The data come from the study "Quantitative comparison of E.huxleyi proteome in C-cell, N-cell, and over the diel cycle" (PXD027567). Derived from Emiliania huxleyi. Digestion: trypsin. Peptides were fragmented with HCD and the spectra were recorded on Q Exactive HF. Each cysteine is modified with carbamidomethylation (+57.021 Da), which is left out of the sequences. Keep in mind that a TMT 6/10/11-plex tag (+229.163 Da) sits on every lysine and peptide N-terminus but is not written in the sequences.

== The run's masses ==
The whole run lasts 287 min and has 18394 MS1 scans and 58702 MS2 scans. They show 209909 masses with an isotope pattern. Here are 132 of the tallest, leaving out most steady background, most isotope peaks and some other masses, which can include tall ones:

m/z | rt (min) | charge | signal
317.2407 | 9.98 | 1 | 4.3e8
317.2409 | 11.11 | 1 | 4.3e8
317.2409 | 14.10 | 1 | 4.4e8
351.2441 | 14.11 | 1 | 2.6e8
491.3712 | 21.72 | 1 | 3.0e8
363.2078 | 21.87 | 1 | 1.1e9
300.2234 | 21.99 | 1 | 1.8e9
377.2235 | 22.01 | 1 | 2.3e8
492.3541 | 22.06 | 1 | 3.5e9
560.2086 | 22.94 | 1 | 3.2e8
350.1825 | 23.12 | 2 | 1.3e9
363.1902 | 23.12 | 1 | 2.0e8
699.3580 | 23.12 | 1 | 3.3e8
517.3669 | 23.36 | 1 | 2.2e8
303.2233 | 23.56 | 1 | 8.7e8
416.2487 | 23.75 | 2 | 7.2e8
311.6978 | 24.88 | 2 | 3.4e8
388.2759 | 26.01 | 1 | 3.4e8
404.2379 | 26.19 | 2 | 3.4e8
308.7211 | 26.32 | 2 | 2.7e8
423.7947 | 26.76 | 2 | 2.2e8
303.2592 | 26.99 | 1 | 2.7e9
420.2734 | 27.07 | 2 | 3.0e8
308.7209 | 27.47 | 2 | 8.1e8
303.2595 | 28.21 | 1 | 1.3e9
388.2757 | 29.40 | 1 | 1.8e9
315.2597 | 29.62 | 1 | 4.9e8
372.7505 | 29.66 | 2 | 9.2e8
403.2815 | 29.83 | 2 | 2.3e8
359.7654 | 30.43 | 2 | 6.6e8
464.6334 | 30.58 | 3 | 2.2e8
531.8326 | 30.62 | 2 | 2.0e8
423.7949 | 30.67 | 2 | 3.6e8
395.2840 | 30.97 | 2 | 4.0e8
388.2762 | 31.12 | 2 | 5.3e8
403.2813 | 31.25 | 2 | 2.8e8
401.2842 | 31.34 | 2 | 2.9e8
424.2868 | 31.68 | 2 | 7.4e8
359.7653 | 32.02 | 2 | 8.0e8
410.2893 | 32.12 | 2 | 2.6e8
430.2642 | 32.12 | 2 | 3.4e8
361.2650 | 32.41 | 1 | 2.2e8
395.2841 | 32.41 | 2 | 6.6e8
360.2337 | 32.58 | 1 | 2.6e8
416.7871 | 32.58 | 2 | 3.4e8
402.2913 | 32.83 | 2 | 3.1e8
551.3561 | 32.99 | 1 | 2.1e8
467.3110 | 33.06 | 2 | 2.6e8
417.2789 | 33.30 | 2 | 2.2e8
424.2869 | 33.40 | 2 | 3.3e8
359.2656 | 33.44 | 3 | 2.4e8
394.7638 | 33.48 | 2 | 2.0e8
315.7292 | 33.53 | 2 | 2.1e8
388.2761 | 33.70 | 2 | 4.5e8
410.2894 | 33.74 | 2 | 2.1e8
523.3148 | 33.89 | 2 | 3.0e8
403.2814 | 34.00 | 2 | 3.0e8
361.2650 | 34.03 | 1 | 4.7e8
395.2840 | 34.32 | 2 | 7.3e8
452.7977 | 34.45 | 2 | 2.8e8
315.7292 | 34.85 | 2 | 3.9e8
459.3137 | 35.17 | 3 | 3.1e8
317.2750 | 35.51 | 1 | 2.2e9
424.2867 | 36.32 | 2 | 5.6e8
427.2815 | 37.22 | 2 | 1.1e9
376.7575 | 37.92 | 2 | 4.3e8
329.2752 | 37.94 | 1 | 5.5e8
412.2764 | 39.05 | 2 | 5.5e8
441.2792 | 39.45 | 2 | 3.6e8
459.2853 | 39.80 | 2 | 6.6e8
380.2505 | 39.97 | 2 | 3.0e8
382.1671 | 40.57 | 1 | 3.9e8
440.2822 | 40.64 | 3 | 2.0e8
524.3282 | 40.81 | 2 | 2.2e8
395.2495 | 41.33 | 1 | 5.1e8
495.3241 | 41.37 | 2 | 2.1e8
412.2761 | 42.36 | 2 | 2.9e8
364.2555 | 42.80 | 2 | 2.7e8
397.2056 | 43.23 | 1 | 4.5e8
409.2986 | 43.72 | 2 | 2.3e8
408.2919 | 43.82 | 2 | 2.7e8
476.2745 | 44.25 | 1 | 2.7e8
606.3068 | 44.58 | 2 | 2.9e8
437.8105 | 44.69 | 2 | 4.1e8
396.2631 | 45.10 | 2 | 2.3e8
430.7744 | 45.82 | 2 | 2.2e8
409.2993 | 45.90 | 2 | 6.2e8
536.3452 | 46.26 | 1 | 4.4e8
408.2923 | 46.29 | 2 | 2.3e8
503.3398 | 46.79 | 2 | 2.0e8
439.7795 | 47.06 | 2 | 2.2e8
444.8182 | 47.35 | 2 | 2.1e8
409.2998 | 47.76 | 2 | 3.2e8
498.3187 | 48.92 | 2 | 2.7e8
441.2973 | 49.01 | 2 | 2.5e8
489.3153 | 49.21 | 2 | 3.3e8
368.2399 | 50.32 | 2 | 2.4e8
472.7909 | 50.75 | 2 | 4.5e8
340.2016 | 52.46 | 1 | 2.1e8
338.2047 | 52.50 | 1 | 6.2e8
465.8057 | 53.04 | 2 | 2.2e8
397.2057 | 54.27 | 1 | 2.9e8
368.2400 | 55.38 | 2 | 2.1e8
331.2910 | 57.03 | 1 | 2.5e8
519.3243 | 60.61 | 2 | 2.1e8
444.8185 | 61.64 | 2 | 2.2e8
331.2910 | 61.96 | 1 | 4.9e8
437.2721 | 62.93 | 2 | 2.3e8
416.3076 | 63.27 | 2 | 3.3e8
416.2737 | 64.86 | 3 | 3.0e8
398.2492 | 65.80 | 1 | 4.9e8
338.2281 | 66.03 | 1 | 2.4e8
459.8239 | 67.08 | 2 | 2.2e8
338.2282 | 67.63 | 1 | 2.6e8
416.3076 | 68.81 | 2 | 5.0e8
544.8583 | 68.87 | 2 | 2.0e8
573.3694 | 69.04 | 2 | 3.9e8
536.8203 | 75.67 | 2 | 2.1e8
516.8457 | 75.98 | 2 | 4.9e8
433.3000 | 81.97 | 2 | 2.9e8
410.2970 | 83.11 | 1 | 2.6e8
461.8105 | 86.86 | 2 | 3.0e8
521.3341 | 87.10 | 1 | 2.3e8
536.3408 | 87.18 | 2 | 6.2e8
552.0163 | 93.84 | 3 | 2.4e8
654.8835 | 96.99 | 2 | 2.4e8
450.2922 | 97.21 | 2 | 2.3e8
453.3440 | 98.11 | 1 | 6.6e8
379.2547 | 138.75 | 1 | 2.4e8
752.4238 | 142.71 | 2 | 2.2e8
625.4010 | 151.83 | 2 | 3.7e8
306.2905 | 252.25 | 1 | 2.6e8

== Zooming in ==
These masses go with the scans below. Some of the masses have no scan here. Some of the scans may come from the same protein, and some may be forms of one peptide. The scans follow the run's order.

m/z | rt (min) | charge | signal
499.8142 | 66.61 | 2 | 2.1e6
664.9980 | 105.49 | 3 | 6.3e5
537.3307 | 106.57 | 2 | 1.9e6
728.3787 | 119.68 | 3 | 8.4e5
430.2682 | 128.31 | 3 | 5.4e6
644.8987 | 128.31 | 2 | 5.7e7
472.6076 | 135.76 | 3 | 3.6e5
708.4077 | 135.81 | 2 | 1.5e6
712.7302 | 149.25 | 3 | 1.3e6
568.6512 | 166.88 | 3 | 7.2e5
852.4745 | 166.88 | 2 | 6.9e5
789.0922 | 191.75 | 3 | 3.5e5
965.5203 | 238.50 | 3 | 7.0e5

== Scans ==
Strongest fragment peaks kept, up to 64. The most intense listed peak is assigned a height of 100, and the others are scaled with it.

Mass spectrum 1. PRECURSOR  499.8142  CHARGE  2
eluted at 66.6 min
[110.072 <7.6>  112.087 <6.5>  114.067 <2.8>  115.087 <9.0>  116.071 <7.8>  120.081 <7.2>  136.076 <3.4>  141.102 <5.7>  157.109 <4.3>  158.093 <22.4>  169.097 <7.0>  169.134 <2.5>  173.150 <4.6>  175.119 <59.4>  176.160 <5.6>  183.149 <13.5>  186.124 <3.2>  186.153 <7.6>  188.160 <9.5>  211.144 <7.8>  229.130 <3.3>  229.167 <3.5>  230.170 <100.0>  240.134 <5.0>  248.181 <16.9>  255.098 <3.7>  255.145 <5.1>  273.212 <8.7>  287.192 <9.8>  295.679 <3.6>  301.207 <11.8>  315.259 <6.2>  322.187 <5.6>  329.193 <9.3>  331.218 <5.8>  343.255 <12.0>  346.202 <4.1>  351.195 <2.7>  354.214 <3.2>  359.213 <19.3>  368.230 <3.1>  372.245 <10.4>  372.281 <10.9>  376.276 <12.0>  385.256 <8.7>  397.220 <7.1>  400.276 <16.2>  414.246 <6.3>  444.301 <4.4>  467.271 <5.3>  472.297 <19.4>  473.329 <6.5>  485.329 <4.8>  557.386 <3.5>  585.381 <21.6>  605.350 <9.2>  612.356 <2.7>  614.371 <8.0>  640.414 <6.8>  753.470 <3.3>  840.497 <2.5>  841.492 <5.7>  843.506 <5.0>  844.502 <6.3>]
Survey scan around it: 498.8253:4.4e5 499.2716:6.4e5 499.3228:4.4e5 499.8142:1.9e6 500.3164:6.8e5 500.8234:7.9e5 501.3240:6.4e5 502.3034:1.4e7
Call: ELLPAAR
Conf.: 0.95
Fragment matches:
[110.072 <7.6>[?]  112.087 <6.5>[imm. R-NH3]  114.067 <2.8>[?]  115.087 <9.0>[?]  116.071 <7.8>[?]  120.081 <7.2>[?]  136.076 <3.4>[?]  141.102 <5.7>[?]  157.109 <4.3>[y1-H2O]  158.093 <22.4>[y1-NH3]  169.097 <7.0>[?]  169.134 <2.5>[?]  173.150 <4.6>[?]  175.119 <59.4>[y1]  176.160 <5.6>[?]  183.149 <13.5>[?]  186.124 <3.2>[?]  186.153 <7.6>[?]  188.160 <9.5>[?]  211.144 <7.8>[?]  229.130 <3.3>[y2-NH3]  229.167 <3.5>[?]  230.170 <100.0>[cleaved tag]  240.134 <5.0>[int PAA]  248.181 <16.9>[?]  255.098 <3.7>[?]  255.145 <5.1>[?]  273.212 <8.7>[?]  287.192 <9.8>[?]  295.679 <3.6>[?]  301.207 <11.8>[?]  315.259 <6.2>[?]  322.187 <5.6>[?]  329.193 <9.3>[?]  331.218 <5.8>[a1]  343.255 <12.0>[?]  346.202 <4.1>[?]  351.195 <2.7>[?]  354.214 <3.2>[?]  359.213 <19.3>[b1]  368.230 <3.1>[?]  372.245 <10.4>[?]  372.281 <10.9>[?]  376.276 <12.0>[?]  385.256 <8.7>[?]  397.220 <7.1>[y4-NH3]  400.276 <16.2>[?]  414.246 <6.3>[y4]  444.301 <4.4>[a2]  467.271 <5.3>[?]  472.297 <19.4>[b2]  473.329 <6.5>[?]  485.329 <4.8>[?]  557.386 <3.5>[a3]  585.381 <21.6>[b3]  605.350 <9.2>[?]  612.356 <2.7>[?]  614.371 <8.0>[?]  640.414 <6.8>[y6]  753.470 <3.3>[b5]  840.497 <2.5>[?]  841.492 <5.7>[?]  843.506 <5.0>[?]  844.502 <6.3>[?]]

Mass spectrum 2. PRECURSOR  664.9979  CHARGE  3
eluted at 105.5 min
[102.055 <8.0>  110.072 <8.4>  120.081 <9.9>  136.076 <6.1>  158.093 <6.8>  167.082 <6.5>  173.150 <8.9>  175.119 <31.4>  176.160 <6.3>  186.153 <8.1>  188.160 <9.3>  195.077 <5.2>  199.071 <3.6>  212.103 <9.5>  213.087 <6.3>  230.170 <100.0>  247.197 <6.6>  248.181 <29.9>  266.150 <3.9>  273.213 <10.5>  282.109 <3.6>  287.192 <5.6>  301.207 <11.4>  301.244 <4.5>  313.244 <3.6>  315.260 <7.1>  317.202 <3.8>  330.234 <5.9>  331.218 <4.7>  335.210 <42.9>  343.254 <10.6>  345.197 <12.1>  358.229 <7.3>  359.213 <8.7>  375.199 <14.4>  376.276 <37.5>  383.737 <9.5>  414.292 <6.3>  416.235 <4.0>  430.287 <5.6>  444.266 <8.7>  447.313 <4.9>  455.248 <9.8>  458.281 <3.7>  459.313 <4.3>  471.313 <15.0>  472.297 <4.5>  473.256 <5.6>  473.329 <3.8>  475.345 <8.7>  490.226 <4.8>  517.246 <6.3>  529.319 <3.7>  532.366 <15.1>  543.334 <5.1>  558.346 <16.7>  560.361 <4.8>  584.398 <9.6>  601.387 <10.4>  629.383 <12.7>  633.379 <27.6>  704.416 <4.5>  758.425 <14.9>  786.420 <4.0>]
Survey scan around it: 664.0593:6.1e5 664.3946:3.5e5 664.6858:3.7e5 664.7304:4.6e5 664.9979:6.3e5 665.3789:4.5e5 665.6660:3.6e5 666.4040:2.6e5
Call: LSQAEIEQM[Oxidation]VEDAER
Conf.: 0.95
Fragment matches:
[102.055 <8.0>[imm. E]  110.072 <8.4>[?]  120.081 <9.9>[?]  136.076 <6.1>[?]  158.093 <6.8>[y1-NH3]  167.082 <6.5>[?]  173.150 <8.9>[?]  175.119 <31.4>[y1]  176.160 <6.3>[?]  186.153 <8.1>[?]  188.160 <9.3>[?]  195.077 <5.2>[?]  199.071 <3.6>[?]  212.103 <9.5>[?]  213.087 <6.3>[?]  230.170 <100.0>[cleaved tag]  247.197 <6.6>[?]  248.181 <29.9>[?]  266.150 <3.9>[?]  273.213 <10.5>[?]  282.109 <3.6>[?]  287.192 <5.6>[?]  301.207 <11.4>[?]  301.244 <4.5>[?]  313.244 <3.6>[?]  315.260 <7.1>[a1]  317.202 <3.8>[?]  330.234 <5.9>[?]  331.218 <4.7>[?]  335.210 <42.9>[?]  343.254 <10.6>[b1]  345.197 <12.1>[?]  358.229 <7.3>[?]  359.213 <8.7>[?]  375.199 <14.4>[y3]  376.276 <37.5>[?]  383.737 <9.5>[?]  414.292 <6.3>[?]  416.235 <4.0>[?]  430.287 <5.6>[b2]  444.266 <8.7>[?]  447.313 <4.9>[?]  455.248 <9.8>[?]  458.281 <3.7>[?]  459.313 <4.3>[?]  471.313 <15.0>[?]  472.297 <4.5>[?]  473.256 <5.6>[?]  473.329 <3.8>[?]  475.345 <8.7>[?]  490.226 <4.8>[y4]  517.246 <6.3>[?]  529.319 <3.7>[?]  532.366 <15.1>[?]  543.334 <5.1>[?]  558.346 <16.7>[b3]  560.361 <4.8>[?]  584.398 <9.6>[?]  601.387 <10.4>[a4]  629.383 <12.7>[b4]  633.379 <27.6>[?]  704.416 <4.5>[?]  758.425 <14.9>[b5]  786.420 <4.0>[?]]

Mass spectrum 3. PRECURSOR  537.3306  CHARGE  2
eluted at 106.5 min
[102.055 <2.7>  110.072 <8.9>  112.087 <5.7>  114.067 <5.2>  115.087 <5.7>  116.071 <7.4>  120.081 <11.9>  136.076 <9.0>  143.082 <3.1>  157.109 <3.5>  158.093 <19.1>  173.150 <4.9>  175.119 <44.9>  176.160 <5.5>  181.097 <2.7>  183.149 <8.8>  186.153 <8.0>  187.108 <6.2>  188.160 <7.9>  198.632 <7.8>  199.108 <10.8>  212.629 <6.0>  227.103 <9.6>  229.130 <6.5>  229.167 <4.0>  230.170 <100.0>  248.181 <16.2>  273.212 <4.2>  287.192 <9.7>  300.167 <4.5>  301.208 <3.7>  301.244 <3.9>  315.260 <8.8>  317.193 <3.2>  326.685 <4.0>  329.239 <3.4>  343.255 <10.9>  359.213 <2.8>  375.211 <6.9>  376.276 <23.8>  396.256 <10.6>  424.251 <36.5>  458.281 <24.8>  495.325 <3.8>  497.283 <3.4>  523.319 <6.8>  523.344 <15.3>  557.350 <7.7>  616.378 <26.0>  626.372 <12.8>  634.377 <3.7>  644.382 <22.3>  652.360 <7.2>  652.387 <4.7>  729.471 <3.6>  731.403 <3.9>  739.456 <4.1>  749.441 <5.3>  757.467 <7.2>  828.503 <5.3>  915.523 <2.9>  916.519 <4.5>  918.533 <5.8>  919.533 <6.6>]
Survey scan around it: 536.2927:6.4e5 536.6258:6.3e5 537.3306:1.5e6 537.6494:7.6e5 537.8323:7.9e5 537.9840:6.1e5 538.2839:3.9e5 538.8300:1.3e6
Call: LDVSLAAR
Conf.: 0.99
Fragment matches:
[102.055 <2.7>[?]  110.072 <8.9>[?]  112.087 <5.7>[imm. R-NH3]  114.067 <5.2>[?]  115.087 <5.7>[?]  116.071 <7.4>[?]  120.081 <11.9>[?]  136.076 <9.0>[?]  143.082 <3.1>[?]  157.109 <3.5>[y1-H2O]  158.093 <19.1>[y1-NH3]  173.150 <4.9>[?]  175.119 <44.9>[y1]  176.160 <5.5>[?]  181.097 <2.7>[?]  183.149 <8.8>[?]  186.153 <8.0>[?]  187.108 <6.2>[?]  188.160 <7.9>[?]  198.632 <7.8>[?]  199.108 <10.8>[?]  212.629 <6.0>[?]  227.103 <9.6>[?]  229.130 <6.5>[y2-NH3]  229.167 <4.0>[?]  230.170 <100.0>[cleaved tag]  248.181 <16.2>[?]  273.212 <4.2>[?]  287.192 <9.7>[?]  300.167 <4.5>[y3-NH3]  301.208 <3.7>[?]  301.244 <3.9>[?]  315.260 <8.8>[a1]  317.193 <3.2>[y3]  326.685 <4.0>[?]  329.239 <3.4>[?]  343.255 <10.9>[b1]  359.213 <2.8>[?]  375.211 <6.9>[?]  376.276 <23.8>[?]  396.256 <10.6>[?]  424.251 <36.5>[?]  458.281 <24.8>[b2]  495.325 <3.8>[?]  497.283 <3.4>[?]  523.319 <6.8>[?]  523.344 <15.3>[?]  557.350 <7.7>[b3]  616.378 <26.0>[y6]  626.372 <12.8>[b4-H2O]  634.377 <3.7>[?]  644.382 <22.3>[b4]  652.360 <7.2>[?]  652.387 <4.7>[?]  729.471 <3.6>[a5]  731.403 <3.9>[y7]  739.456 <4.1>[b5-H2O]  749.441 <5.3>[?]  757.467 <7.2>[b5]  828.503 <5.3>[b6]  915.523 <2.9>[?]  916.519 <4.5>[?]  918.533 <5.8>[?]  919.533 <6.6>[?]]
Probable second peptide in the scan: GHVEPLPEFK (3+, m/z 537.65): y1 376.276, b2 424.251, b3 523.319, y2 523.344, b4 652.360, y3 652.387, y4 749.441

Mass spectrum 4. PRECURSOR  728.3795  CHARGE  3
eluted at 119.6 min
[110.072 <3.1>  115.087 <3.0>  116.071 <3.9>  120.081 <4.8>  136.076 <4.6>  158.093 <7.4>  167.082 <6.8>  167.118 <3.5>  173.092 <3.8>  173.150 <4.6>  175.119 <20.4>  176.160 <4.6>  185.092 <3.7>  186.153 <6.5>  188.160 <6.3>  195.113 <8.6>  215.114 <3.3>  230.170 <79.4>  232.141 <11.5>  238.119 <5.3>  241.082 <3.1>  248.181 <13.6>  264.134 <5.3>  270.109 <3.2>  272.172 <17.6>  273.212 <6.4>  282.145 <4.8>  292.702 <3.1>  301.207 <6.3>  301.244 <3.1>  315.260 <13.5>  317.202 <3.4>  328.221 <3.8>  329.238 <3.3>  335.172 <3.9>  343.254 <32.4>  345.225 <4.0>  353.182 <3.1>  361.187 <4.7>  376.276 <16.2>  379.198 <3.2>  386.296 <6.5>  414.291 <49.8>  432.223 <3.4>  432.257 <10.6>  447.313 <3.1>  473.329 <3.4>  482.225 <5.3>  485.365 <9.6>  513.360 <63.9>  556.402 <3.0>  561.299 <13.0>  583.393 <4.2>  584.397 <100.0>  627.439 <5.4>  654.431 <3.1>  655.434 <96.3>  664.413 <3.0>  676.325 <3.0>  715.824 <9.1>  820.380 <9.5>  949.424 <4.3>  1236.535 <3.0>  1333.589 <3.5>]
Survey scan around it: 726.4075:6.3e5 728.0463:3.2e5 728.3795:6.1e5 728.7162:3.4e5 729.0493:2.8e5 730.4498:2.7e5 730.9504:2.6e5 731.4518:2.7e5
Call: LAVAAPPPSAEEGSDESIGR at M+1
Conf.: 0.99
Fragment matches:
[110.072 <3.1>[?]  115.087 <3.0>[?]  116.071 <3.9>[?]  120.081 <4.8>[?]  136.076 <4.6>[?]  158.093 <7.4>[y1-NH3]  167.082 <6.8>[int PS-H2O]  167.118 <3.5>[int PP-CO]  173.092 <3.8>[?]  173.150 <4.6>[?]  175.119 <20.4>[y1]  176.160 <4.6>[?]  185.092 <3.7>[int PS]  186.153 <6.5>[?]  188.160 <6.3>[?]  195.113 <8.6>[int PP]  215.114 <3.3>[y2-NH3]  230.170 <79.4>[cleaved tag]  232.141 <11.5>[y2]  238.119 <5.3>[?]  241.082 <3.1>[?]  248.181 <13.6>[?]  264.134 <5.3>[int PPS-H2O]  270.109 <3.2>[?]  272.172 <17.6>[?]  273.212 <6.4>[?]  282.145 <4.8>[int PPS]  292.702 <3.1>[?]  301.207 <6.3>[?]  301.244 <3.1>[?]  315.260 <13.5>[a1]  317.202 <3.4>[?]  328.221 <3.8>[?]  329.238 <3.3>[?]  335.172 <3.9>[?]  343.254 <32.4>[b1]  345.225 <4.0>[y3]  353.182 <3.1>[int PPSA]  361.187 <4.7>[?]  376.276 <16.2>[?]  379.198 <3.2>[int PPPS]  386.296 <6.5>[a2]  414.291 <49.8>[b2]  432.223 <3.4>[?]  432.257 <10.6>[y4]  447.313 <3.1>[?]  473.329 <3.4>[?]  482.225 <5.3>[int PPSAE]  485.365 <9.6>[a3]  513.360 <63.9>[b3]  556.402 <3.0>[a4]  561.299 <13.0>[y5]  583.393 <4.2>[?]  584.397 <100.0>[b4]  627.439 <5.4>[a5]  654.431 <3.1>[?]  655.434 <96.3>[b5]  664.413 <3.0>[?]  676.325 <3.0>[y6]  715.824 <9.1>[y14^2]  820.380 <9.5>[y8]  949.424 <4.3>[y9]  1236.535 <3.0>[y12]  1333.589 <3.5>[y13]]

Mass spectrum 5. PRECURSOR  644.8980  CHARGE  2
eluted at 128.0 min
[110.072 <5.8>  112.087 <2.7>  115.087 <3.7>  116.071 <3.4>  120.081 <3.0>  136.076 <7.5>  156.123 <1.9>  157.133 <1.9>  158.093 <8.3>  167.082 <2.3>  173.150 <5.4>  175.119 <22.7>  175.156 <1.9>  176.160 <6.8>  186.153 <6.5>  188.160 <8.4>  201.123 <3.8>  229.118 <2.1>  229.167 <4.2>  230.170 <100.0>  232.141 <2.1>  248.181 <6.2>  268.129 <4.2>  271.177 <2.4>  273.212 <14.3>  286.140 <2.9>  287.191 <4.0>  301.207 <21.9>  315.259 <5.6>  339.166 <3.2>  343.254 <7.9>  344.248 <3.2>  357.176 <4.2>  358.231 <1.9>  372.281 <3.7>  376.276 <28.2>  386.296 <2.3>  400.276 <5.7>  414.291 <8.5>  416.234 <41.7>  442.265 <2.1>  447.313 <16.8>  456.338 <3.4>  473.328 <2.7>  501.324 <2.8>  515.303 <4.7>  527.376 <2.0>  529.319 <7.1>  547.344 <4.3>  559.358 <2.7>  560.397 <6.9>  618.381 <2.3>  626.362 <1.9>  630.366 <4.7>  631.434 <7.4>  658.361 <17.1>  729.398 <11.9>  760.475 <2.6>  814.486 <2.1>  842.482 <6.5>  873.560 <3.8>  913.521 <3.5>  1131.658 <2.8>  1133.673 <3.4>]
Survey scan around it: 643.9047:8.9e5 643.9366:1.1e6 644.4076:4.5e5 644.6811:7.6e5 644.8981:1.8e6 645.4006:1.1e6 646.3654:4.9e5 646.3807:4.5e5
Call: ADLEALAK
Conf.: 0.99
Fragment matches:
[110.072 <5.8>[?]  112.087 <2.7>[?]  115.087 <3.7>[?]  116.071 <3.4>[?]  120.081 <3.0>[?]  136.076 <7.5>[?]  156.123 <1.9>[?]  157.133 <1.9>[?]  158.093 <8.3>[?]  167.082 <2.3>[?]  173.150 <5.4>[?]  175.119 <22.7>[?]  175.156 <1.9>[?]  176.160 <6.8>[?]  186.153 <6.5>[?]  188.160 <8.4>[?]  201.123 <3.8>[?]  229.118 <2.1>[?]  229.167 <4.2>[?]  230.170 <100.0>[cleaved tag]  232.141 <2.1>[?]  248.181 <6.2>[?]  268.129 <4.2>[?]  271.177 <2.4>[?]  273.212 <14.3>[a1]  286.140 <2.9>[?]  287.191 <4.0>[?]  301.207 <21.9>[b1]  315.259 <5.6>[?]  339.166 <3.2>[?]  343.254 <7.9>[?]  344.248 <3.2>[?]  357.176 <4.2>[?]  358.231 <1.9>[?]  372.281 <3.7>[?]  376.276 <28.2>[y1]  386.296 <2.3>[?]  400.276 <5.7>[?]  414.291 <8.5>[?]  416.234 <41.7>[b2]  442.265 <2.1>[?]  447.313 <16.8>[y2]  456.338 <3.4>[?]  473.328 <2.7>[?]  501.324 <2.8>[a3]  515.303 <4.7>[?]  527.376 <2.0>[?]  529.319 <7.1>[b3]  547.344 <4.3>[?]  559.358 <2.7>[?]  560.397 <6.9>[y3]  618.381 <2.3>[?]  626.362 <1.9>[?]  630.366 <4.7>[a4]  631.434 <7.4>[y4]  658.361 <17.1>[b4]  729.398 <11.9>[b5]  760.475 <2.6>[y5]  814.486 <2.1>[a6]  842.482 <6.5>[b6]  873.560 <3.8>[y6]  913.521 <3.5>[b7]  1131.658 <2.8>[?]  1133.673 <3.4>[?]]

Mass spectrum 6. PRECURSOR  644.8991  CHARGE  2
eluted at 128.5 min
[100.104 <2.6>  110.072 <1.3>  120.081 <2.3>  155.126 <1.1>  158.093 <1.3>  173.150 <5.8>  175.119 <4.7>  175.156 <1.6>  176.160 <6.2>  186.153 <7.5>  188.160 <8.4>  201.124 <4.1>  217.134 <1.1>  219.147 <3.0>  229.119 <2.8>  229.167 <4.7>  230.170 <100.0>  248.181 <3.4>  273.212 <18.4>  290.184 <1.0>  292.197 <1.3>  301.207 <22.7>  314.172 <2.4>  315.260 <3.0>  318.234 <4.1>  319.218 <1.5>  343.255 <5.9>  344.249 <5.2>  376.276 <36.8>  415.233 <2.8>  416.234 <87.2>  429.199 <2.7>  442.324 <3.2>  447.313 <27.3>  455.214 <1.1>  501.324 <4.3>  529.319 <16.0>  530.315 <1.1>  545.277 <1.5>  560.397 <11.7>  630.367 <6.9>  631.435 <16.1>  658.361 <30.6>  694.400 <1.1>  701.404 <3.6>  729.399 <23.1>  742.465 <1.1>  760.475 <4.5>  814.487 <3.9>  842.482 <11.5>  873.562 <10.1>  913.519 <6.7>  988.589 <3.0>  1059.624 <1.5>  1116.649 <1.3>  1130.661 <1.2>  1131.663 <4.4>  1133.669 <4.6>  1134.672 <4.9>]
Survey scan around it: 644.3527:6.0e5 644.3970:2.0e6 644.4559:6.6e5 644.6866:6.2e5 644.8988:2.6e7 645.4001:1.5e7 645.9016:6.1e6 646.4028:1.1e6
The same precursor as scan 5. The peaks in common include that scan's b6, b7, y1, y2, y3, y4, y5 and y6.
Call: ADLEALAK
Conf.: 0.99
Fragment matches:
[100.104 <2.6>[?]  110.072 <1.3>[?]  120.081 <2.3>[?]  155.126 <1.1>[?]  158.093 <1.3>[?]  173.150 <5.8>[?]  175.119 <4.7>[?]  175.156 <1.6>[?]  176.160 <6.2>[?]  186.153 <7.5>[?]  188.160 <8.4>[?]  201.124 <4.1>[int DL-CO]  217.134 <1.1>[?]  219.147 <3.0>[?]  229.119 <2.8>[int DL]  229.167 <4.7>[?]  230.170 <100.0>[cleaved tag]  248.181 <3.4>[?]  273.212 <18.4>[a1]  290.184 <1.0>[?]  292.197 <1.3>[?]  301.207 <22.7>[b1]  314.172 <2.4>[int LEA]  315.260 <3.0>[?]  318.234 <4.1>[?]  319.218 <1.5>[?]  343.255 <5.9>[?]  344.249 <5.2>[?]  376.276 <36.8>[y1]  415.233 <2.8>[?]  416.234 <87.2>[b2]  429.199 <2.7>[int DLEA]  442.324 <3.2>[?]  447.313 <27.3>[y2]  455.214 <1.1>[?]  501.324 <4.3>[a3]  529.319 <16.0>[b3]  530.315 <1.1>[?]  545.277 <1.5>[?]  560.397 <11.7>[y3]  630.367 <6.9>[a4]  631.435 <16.1>[y4]  658.361 <30.6>[b4]  694.400 <1.1>[?]  701.404 <3.6>[a5]  729.399 <23.1>[b5]  742.465 <1.1>[y5-H2O]  760.475 <4.5>[y5]  814.487 <3.9>[a6]  842.482 <11.5>[b6]  873.562 <10.1>[y6]  913.519 <6.7>[b7]  988.589 <3.0>[y7]  1059.624 <1.5>[?]  1116.649 <1.3>[?]  1130.661 <1.2>[?]  1131.663 <4.4>[?]  1133.669 <4.6>[?]  1134.672 <4.9>[?]]

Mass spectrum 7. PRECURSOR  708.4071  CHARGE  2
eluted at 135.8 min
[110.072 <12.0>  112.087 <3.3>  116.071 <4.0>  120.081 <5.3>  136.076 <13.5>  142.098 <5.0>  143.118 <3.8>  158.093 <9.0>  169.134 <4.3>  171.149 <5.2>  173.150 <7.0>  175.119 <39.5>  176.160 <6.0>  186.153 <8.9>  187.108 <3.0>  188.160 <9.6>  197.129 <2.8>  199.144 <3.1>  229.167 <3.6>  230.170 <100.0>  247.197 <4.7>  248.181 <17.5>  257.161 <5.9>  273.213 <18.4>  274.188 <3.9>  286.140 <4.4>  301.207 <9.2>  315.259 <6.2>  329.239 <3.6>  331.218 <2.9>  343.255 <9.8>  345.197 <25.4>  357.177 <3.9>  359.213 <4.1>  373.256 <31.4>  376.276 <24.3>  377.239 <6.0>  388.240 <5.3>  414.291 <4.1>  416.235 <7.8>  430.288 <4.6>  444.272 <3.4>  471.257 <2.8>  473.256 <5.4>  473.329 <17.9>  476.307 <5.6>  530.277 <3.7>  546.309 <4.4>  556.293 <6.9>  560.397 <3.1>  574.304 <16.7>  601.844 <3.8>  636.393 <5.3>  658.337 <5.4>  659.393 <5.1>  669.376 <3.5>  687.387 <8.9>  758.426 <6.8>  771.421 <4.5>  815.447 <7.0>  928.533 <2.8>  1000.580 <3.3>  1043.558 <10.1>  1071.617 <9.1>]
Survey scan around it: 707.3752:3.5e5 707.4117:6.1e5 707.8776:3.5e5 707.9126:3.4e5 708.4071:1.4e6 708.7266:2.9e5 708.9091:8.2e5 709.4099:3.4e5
Call: DAGTIAGLDVVR
Conf.: 0.99
Fragment matches:
[110.072 <12.0>[?]  112.087 <3.3>[imm. R-NH3]  116.071 <4.0>[?]  120.081 <5.3>[?]  136.076 <13.5>[?]  142.098 <5.0>[?]  143.118 <3.8>[?]  158.093 <9.0>[y1-NH3]  169.134 <4.3>[?]  171.149 <5.2>[?]  173.150 <7.0>[?]  175.119 <39.5>[y1]  176.160 <6.0>[?]  186.153 <8.9>[?]  187.108 <3.0>[?]  188.160 <9.6>[?]  197.129 <2.8>[?]  199.144 <3.1>[?]  229.167 <3.6>[?]  230.170 <100.0>[cleaved tag]  247.197 <4.7>[?]  248.181 <17.5>[?]  257.161 <5.9>[y2-NH3]  273.213 <18.4>[?]  274.188 <3.9>[y2]  286.140 <4.4>[int GLD]  301.207 <9.2>[?]  315.259 <6.2>[?]  329.239 <3.6>[?]  331.218 <2.9>[?]  343.255 <9.8>[?]  345.197 <25.4>[b1]  357.177 <3.9>[int AGLD]  359.213 <4.1>[?]  373.256 <31.4>[y3]  376.276 <24.3>[?]  377.239 <6.0>[?]  388.240 <5.3>[a2]  414.291 <4.1>[?]  416.235 <7.8>[b2]  430.288 <4.6>[?]  444.272 <3.4>[?]  471.257 <2.8>[y4-NH3]  473.256 <5.4>[b3]  473.329 <17.9>[?]  476.307 <5.6>[?]  530.277 <3.7>[?]  546.309 <4.4>[a4]  556.293 <6.9>[b4-H2O]  560.397 <3.1>[?]  574.304 <16.7>[b4]  601.844 <3.8>[?]  636.393 <5.3>[?]  658.337 <5.4>[?]  659.393 <5.1>[a5]  669.376 <3.5>[b5-H2O]  687.387 <8.9>[b5]  758.426 <6.8>[b6]  771.421 <4.5>[?]  815.447 <7.0>[b7]  928.533 <2.8>[b8]  1000.580 <3.3>[y10]  1043.558 <10.1>[b9]  1071.617 <9.1>[y11]]

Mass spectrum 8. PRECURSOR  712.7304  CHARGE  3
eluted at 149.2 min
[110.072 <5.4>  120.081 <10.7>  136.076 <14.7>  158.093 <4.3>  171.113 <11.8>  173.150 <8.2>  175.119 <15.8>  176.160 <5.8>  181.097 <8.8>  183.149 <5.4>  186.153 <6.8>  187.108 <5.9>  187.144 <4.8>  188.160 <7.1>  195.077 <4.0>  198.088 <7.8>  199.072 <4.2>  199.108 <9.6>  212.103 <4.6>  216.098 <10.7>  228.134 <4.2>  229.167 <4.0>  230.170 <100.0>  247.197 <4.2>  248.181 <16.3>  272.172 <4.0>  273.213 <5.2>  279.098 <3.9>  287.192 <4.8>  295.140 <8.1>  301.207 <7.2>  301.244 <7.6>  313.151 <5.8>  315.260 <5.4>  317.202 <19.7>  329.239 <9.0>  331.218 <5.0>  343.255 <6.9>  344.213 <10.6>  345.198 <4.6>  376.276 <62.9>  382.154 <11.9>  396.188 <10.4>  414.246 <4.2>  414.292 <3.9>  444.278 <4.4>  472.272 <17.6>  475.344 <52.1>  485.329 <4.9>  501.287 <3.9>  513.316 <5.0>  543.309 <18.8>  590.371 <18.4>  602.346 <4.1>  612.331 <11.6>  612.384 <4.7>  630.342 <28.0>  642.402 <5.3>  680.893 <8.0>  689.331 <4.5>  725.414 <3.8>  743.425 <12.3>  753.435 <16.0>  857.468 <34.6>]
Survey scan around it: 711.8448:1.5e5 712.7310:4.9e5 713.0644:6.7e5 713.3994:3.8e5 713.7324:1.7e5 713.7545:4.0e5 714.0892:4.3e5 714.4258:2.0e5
Call: NQASLNPTNTLYDVK
Conf.: 0.99
Fragment matches:
[110.072 <5.4>[?]  120.081 <10.7>[?]  136.076 <14.7>[imm. Y]  158.093 <4.3>[?]  171.113 <11.8>[int PT-CO]  173.150 <8.2>[?]  175.119 <15.8>[?]  176.160 <5.8>[?]  181.097 <8.8>[int PT-H2O]  183.149 <5.4>[?]  186.153 <6.8>[?]  187.108 <5.9>[?]  187.144 <4.8>[?]  188.160 <7.1>[?]  195.077 <4.0>[?]  198.088 <7.8>[int TN-H2O]  199.072 <4.2>[?]  199.108 <9.6>[int PT]  212.103 <4.6>[int NP]  216.098 <10.7>[int TN]  228.134 <4.2>[int LN]  229.167 <4.0>[?]  230.170 <100.0>[cleaved tag]  247.197 <4.2>[?]  248.181 <16.3>[?]  272.172 <4.0>[?]  273.213 <5.2>[?]  279.098 <3.9>[int YD]  287.192 <4.8>[?]  295.140 <8.1>[int NPT-H2O]  301.207 <7.2>[?]  301.244 <7.6>[?]  313.151 <5.8>[int NPT]  315.260 <5.4>[?]  317.202 <19.7>[?]  329.239 <9.0>[?]  331.218 <5.0>[?]  343.255 <6.9>[?]  344.213 <10.6>[b1]  345.198 <4.6>[?]  376.276 <62.9>[y1]  382.154 <11.9>[?]  396.188 <10.4>[?]  414.246 <4.2>[?]  414.292 <3.9>[?]  444.278 <4.4>[a2]  472.272 <17.6>[b2]  475.344 <52.1>[y2]  485.329 <4.9>[?]  501.287 <3.9>[?]  513.316 <5.0>[?]  543.309 <18.8>[b3]  590.371 <18.4>[y3]  602.346 <4.1>[a4]  612.331 <11.6>[b4-H2O]  612.384 <4.7>[?]  630.342 <28.0>[b4]  642.402 <5.3>[?]  680.893 <8.0>[?]  689.331 <4.5>[?]  725.414 <3.8>[b5-H2O]  743.425 <12.3>[b5]  753.435 <16.0>[y4]  857.468 <34.6>[b6]]

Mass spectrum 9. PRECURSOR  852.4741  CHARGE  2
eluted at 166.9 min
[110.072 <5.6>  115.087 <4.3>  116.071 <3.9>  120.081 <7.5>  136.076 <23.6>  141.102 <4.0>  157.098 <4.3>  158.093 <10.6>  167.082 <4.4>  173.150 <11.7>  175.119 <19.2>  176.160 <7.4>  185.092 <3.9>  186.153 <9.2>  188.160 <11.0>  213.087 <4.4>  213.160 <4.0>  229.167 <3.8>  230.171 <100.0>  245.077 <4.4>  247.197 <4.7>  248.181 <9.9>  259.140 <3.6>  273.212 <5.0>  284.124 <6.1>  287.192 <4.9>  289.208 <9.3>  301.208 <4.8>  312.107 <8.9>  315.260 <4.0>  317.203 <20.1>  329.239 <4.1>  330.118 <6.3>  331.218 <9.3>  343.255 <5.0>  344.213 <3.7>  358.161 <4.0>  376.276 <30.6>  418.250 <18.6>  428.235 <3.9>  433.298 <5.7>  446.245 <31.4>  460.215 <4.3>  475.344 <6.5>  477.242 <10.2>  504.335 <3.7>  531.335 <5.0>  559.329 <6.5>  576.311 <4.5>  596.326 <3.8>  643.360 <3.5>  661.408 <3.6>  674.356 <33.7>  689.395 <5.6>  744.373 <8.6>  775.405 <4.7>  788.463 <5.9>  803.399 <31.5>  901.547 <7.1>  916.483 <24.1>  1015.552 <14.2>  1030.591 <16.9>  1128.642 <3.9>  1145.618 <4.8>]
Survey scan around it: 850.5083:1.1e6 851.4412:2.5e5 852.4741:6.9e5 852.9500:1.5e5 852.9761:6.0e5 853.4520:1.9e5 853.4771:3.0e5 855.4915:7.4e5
Call: SEIDEIVLVGGSTR
Conf.: 0.99
Fragment matches:
[110.072 <5.6>[?]  115.087 <4.3>[?]  116.071 <3.9>[?]  120.081 <7.5>[?]  136.076 <23.6>[?]  141.102 <4.0>[?]  157.098 <4.3>[int VG]  158.093 <10.6>[y1-NH3]  167.082 <4.4>[?]  173.150 <11.7>[?]  175.119 <19.2>[y1]  176.160 <7.4>[?]  185.092 <3.9>[?]  186.153 <9.2>[?]  188.160 <11.0>[?]  213.087 <4.4>[?]  213.160 <4.0>[int IV]  229.167 <3.8>[?]  230.171 <100.0>[cleaved tag]  245.077 <4.4>[int DE]  247.197 <4.7>[?]  248.181 <9.9>[?]  259.140 <3.6>[y2-NH3]  273.212 <5.0>[?]  284.124 <6.1>[?]  287.192 <4.9>[?]  289.208 <9.3>[a1]  301.208 <4.8>[?]  312.107 <8.9>[?]  315.260 <4.0>[?]  317.203 <20.1>[b1]  329.239 <4.1>[?]  330.118 <6.3>[?]  331.218 <9.3>[?]  343.255 <5.0>[?]  344.213 <3.7>[?]  358.161 <4.0>[int EID]  376.276 <30.6>[?]  418.250 <18.6>[a2]  428.235 <3.9>[b2-H2O]  433.298 <5.7>[?]  446.245 <31.4>[b2]  460.215 <4.3>[y5-NH3]  475.344 <6.5>[?]  477.242 <10.2>[y5]  504.335 <3.7>[?]  531.335 <5.0>[a3]  559.329 <6.5>[b3]  576.311 <4.5>[y6]  596.326 <3.8>[?]  643.360 <3.5>[?]  661.408 <3.6>[?]  674.356 <33.7>[b4]  689.395 <5.6>[y7]  744.373 <8.6>[?]  775.405 <4.7>[a5]  788.463 <5.9>[y8]  803.399 <31.5>[b5]  901.547 <7.1>[y9]  916.483 <24.1>[b6]  1015.552 <14.2>[b7]  1030.591 <16.9>[y10]  1128.642 <3.9>[b8]  1145.618 <4.8>[y11]]

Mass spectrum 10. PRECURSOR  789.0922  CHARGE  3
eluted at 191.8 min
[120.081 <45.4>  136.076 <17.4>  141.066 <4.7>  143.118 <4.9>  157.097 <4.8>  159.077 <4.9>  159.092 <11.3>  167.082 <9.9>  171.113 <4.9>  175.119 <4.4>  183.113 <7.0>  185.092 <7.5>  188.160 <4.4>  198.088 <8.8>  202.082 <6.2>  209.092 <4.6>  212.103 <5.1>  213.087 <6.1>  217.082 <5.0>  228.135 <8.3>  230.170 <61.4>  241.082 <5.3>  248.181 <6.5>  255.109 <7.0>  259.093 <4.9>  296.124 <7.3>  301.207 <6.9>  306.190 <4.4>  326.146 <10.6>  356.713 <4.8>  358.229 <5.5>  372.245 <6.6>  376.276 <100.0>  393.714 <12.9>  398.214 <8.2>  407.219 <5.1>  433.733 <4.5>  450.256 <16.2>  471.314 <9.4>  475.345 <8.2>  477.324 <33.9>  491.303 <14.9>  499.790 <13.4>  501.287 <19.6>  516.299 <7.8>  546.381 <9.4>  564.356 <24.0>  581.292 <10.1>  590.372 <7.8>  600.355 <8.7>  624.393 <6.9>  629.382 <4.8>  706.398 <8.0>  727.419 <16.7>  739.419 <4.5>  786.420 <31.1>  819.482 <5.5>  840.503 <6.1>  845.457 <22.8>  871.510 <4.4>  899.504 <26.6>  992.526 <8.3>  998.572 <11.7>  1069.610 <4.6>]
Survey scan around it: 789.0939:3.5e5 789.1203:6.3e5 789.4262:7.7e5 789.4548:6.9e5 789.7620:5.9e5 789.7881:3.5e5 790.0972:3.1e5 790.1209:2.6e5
Call: QASLTDFVIPSEEEVDK
Conf.: 0.95
Fragment matches:
[120.081 <45.4>[imm. F]  136.076 <17.4>[?]  141.066 <4.7>[?]  143.118 <4.9>[?]  157.097 <4.8>[?]  159.077 <4.9>[?]  159.092 <11.3>[?]  167.082 <9.9>[?]  171.113 <4.9>[?]  175.119 <4.4>[?]  183.113 <7.0>[?]  185.092 <7.5>[?]  188.160 <4.4>[?]  198.088 <8.8>[?]  202.082 <6.2>[?]  209.092 <4.6>[?]  212.103 <5.1>[?]  213.087 <6.1>[?]  217.082 <5.0>[?]  228.135 <8.3>[?]  230.170 <61.4>[cleaved tag]  241.082 <5.3>[?]  248.181 <6.5>[?]  255.109 <7.0>[?]  259.093 <4.9>[?]  296.124 <7.3>[?]  301.207 <6.9>[?]  306.190 <4.4>[?]  326.146 <10.6>[?]  356.713 <4.8>[?]  358.229 <5.5>[b1]  372.245 <6.6>[?]  376.276 <100.0>[y1]  393.714 <12.9>[?]  398.214 <8.2>[?]  407.219 <5.1>[?]  433.733 <4.5>[?]  450.256 <16.2>[?]  471.314 <9.4>[?]  475.345 <8.2>[?]  477.324 <33.9>[?]  491.303 <14.9>[y2]  499.790 <13.4>[?]  501.287 <19.6>[?]  516.299 <7.8>[b3]  546.381 <9.4>[?]  564.356 <24.0>[?]  581.292 <10.1>[y8^2]  590.372 <7.8>[y3]  600.355 <8.7>[?]  624.393 <6.9>[?]  629.382 <4.8>[b4]  706.398 <8.0>[?]  727.419 <16.7>[?]  739.419 <4.5>[?]  786.420 <31.1>[?]  819.482 <5.5>[?]  840.503 <6.1>[?]  845.457 <22.8>[b6]  871.510 <4.4>[?]  899.504 <26.6>[?]  992.526 <8.3>[b7]  998.572 <11.7>[?]  1069.610 <4.6>[?]]

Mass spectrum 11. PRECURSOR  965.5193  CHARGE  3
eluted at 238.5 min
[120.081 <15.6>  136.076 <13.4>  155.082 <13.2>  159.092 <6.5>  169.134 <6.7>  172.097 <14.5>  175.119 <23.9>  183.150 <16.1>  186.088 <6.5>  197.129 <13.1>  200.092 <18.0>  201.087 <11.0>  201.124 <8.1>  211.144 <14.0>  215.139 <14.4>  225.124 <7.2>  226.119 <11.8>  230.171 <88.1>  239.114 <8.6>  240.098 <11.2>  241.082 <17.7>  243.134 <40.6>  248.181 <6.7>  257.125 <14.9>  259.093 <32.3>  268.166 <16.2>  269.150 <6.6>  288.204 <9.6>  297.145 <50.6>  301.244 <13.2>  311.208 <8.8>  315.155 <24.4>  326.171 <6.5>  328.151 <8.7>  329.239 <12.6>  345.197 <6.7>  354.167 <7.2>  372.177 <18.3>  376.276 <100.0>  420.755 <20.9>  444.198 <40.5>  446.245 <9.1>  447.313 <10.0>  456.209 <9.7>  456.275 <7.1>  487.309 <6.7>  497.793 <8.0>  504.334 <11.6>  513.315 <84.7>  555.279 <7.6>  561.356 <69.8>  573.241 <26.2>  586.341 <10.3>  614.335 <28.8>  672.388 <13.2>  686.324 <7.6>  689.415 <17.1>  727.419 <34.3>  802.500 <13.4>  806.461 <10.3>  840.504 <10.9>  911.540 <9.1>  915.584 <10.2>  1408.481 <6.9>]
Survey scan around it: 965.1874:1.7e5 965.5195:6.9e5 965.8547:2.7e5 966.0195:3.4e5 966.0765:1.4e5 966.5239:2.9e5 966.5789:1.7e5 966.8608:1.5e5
Call: DTPAILATLDAEQGVLAEVEDPGAIR at M+1
Conf.: 0.90
Fragment matches:
[120.081 <15.6>[?]  136.076 <13.4>[?]  155.082 <13.2>[?]  159.092 <6.5>[?]  169.134 <6.7>[?]  172.097 <14.5>[?]  175.119 <23.9>[y1]  183.150 <16.1>[?]  186.088 <6.5>[?]  197.129 <13.1>[?]  200.092 <18.0>[?]  201.087 <11.0>[?]  201.124 <8.1>[?]  211.144 <14.0>[?]  215.139 <14.4>[?]  225.124 <7.2>[?]  226.119 <11.8>[?]  230.171 <88.1>[cleaved tag]  239.114 <8.6>[?]  240.098 <11.2>[?]  241.082 <17.7>[?]  243.134 <40.6>[?]  248.181 <6.7>[?]  257.125 <14.9>[?]  259.093 <32.3>[?]  268.166 <16.2>[?]  269.150 <6.6>[?]  288.204 <9.6>[y2]  297.145 <50.6>[?]  301.244 <13.2>[?]  311.208 <8.8>[?]  315.155 <24.4>[?]  326.171 <6.5>[?]  328.151 <8.7>[?]  329.239 <12.6>[?]  345.197 <6.7>[b1]  354.167 <7.2>[?]  372.177 <18.3>[?]  376.276 <100.0>[?]  420.755 <20.9>[?]  444.198 <40.5>[?]  446.245 <9.1>[b2]  447.313 <10.0>[?]  456.209 <9.7>[?]  456.275 <7.1>[?]  487.309 <6.7>[?]  497.793 <8.0>[?]  504.334 <11.6>[?]  513.315 <84.7>[y5]  555.279 <7.6>[?]  561.356 <69.8>[?]  573.241 <26.2>[?]  586.341 <10.3>[a4]  614.335 <28.8>[b4]  672.388 <13.2>[?]  686.324 <7.6>[?]  689.415 <17.1>[?]  727.419 <34.3>[b5]  802.500 <13.4>[?]  806.461 <10.3>[?]  840.504 <10.9>[b6]  911.540 <9.1>[b7]  915.584 <10.2>[?]  1408.481 <6.9>[?]]

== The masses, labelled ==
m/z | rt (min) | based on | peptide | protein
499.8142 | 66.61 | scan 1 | ELLPAAR | DUF3727 domain-containing protein (R1D8M5)
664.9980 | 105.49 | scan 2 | LSQAEIEQM[Oxidation]VEDAER | Heat shock protein Hsp70, ER (R1DSW3)
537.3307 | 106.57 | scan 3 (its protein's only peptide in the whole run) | LDVSLAAR | Uncharacterized protein (A0A7S3SEP7) (rests on one peptide)
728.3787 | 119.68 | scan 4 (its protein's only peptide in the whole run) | LAVAAPPPSAEEGSDESIGR at M+1 | Uncharacterized protein (A0A7S3SEP7) (rests on one peptide)
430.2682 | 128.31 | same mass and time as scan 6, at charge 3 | ADLEALAK | Light harvesting protein (R1B4H5)
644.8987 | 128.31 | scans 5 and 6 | ADLEALAK | Light harvesting protein (R1B4H5)
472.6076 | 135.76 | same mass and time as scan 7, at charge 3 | DAGTIAGLDVVR | Heat shock protein Hsp70, ER (R1DSW3)
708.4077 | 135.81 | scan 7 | DAGTIAGLDVVR | Heat shock protein Hsp70, ER (R1DSW3)
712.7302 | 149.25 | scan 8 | NQASLNPTNTLYDVK | Heat shock protein Hsp70, ER (R1DSW3)
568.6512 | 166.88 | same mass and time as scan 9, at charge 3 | SEIDEIVLVGGSTR | Heat shock protein Hsp70, ER (R1DSW3)
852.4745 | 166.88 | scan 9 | SEIDEIVLVGGSTR | Heat shock protein Hsp70, ER (R1DSW3)
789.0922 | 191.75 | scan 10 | QASLTDFVIPSEEEVDK | DUF3727 domain-containing protein (R1D8M5)
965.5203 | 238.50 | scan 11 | DTPAILATLDAEQGVLAEVEDPGAIR at M+1 | DUF3727 domain-containing protein (R1D8M5)

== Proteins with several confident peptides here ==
- Scans 1, 10 and 11: 3 peptides of DUF3727 domain-containing protein (EMIHUDRAFT_120478, R1D8M5). These scans cover residues 78-110 and 197-213 of its 240 residues.
- Scans 2, 7, 8 and 9: 4 peptides of Heat shock protein Hsp70, ER (EMIHUDRAFT_66708, R1DSW3). These scans cover residues 106-120, 211-222, 379-392 and 547-561 of its 668 residues.
- Scans 3 and 4: 2 peptides of Uncharacterized protein (EHUX00137_LOCUS18644, A0A7S3SEP7). These scans cover residues 209-228 and 395-402 of its 481 residues.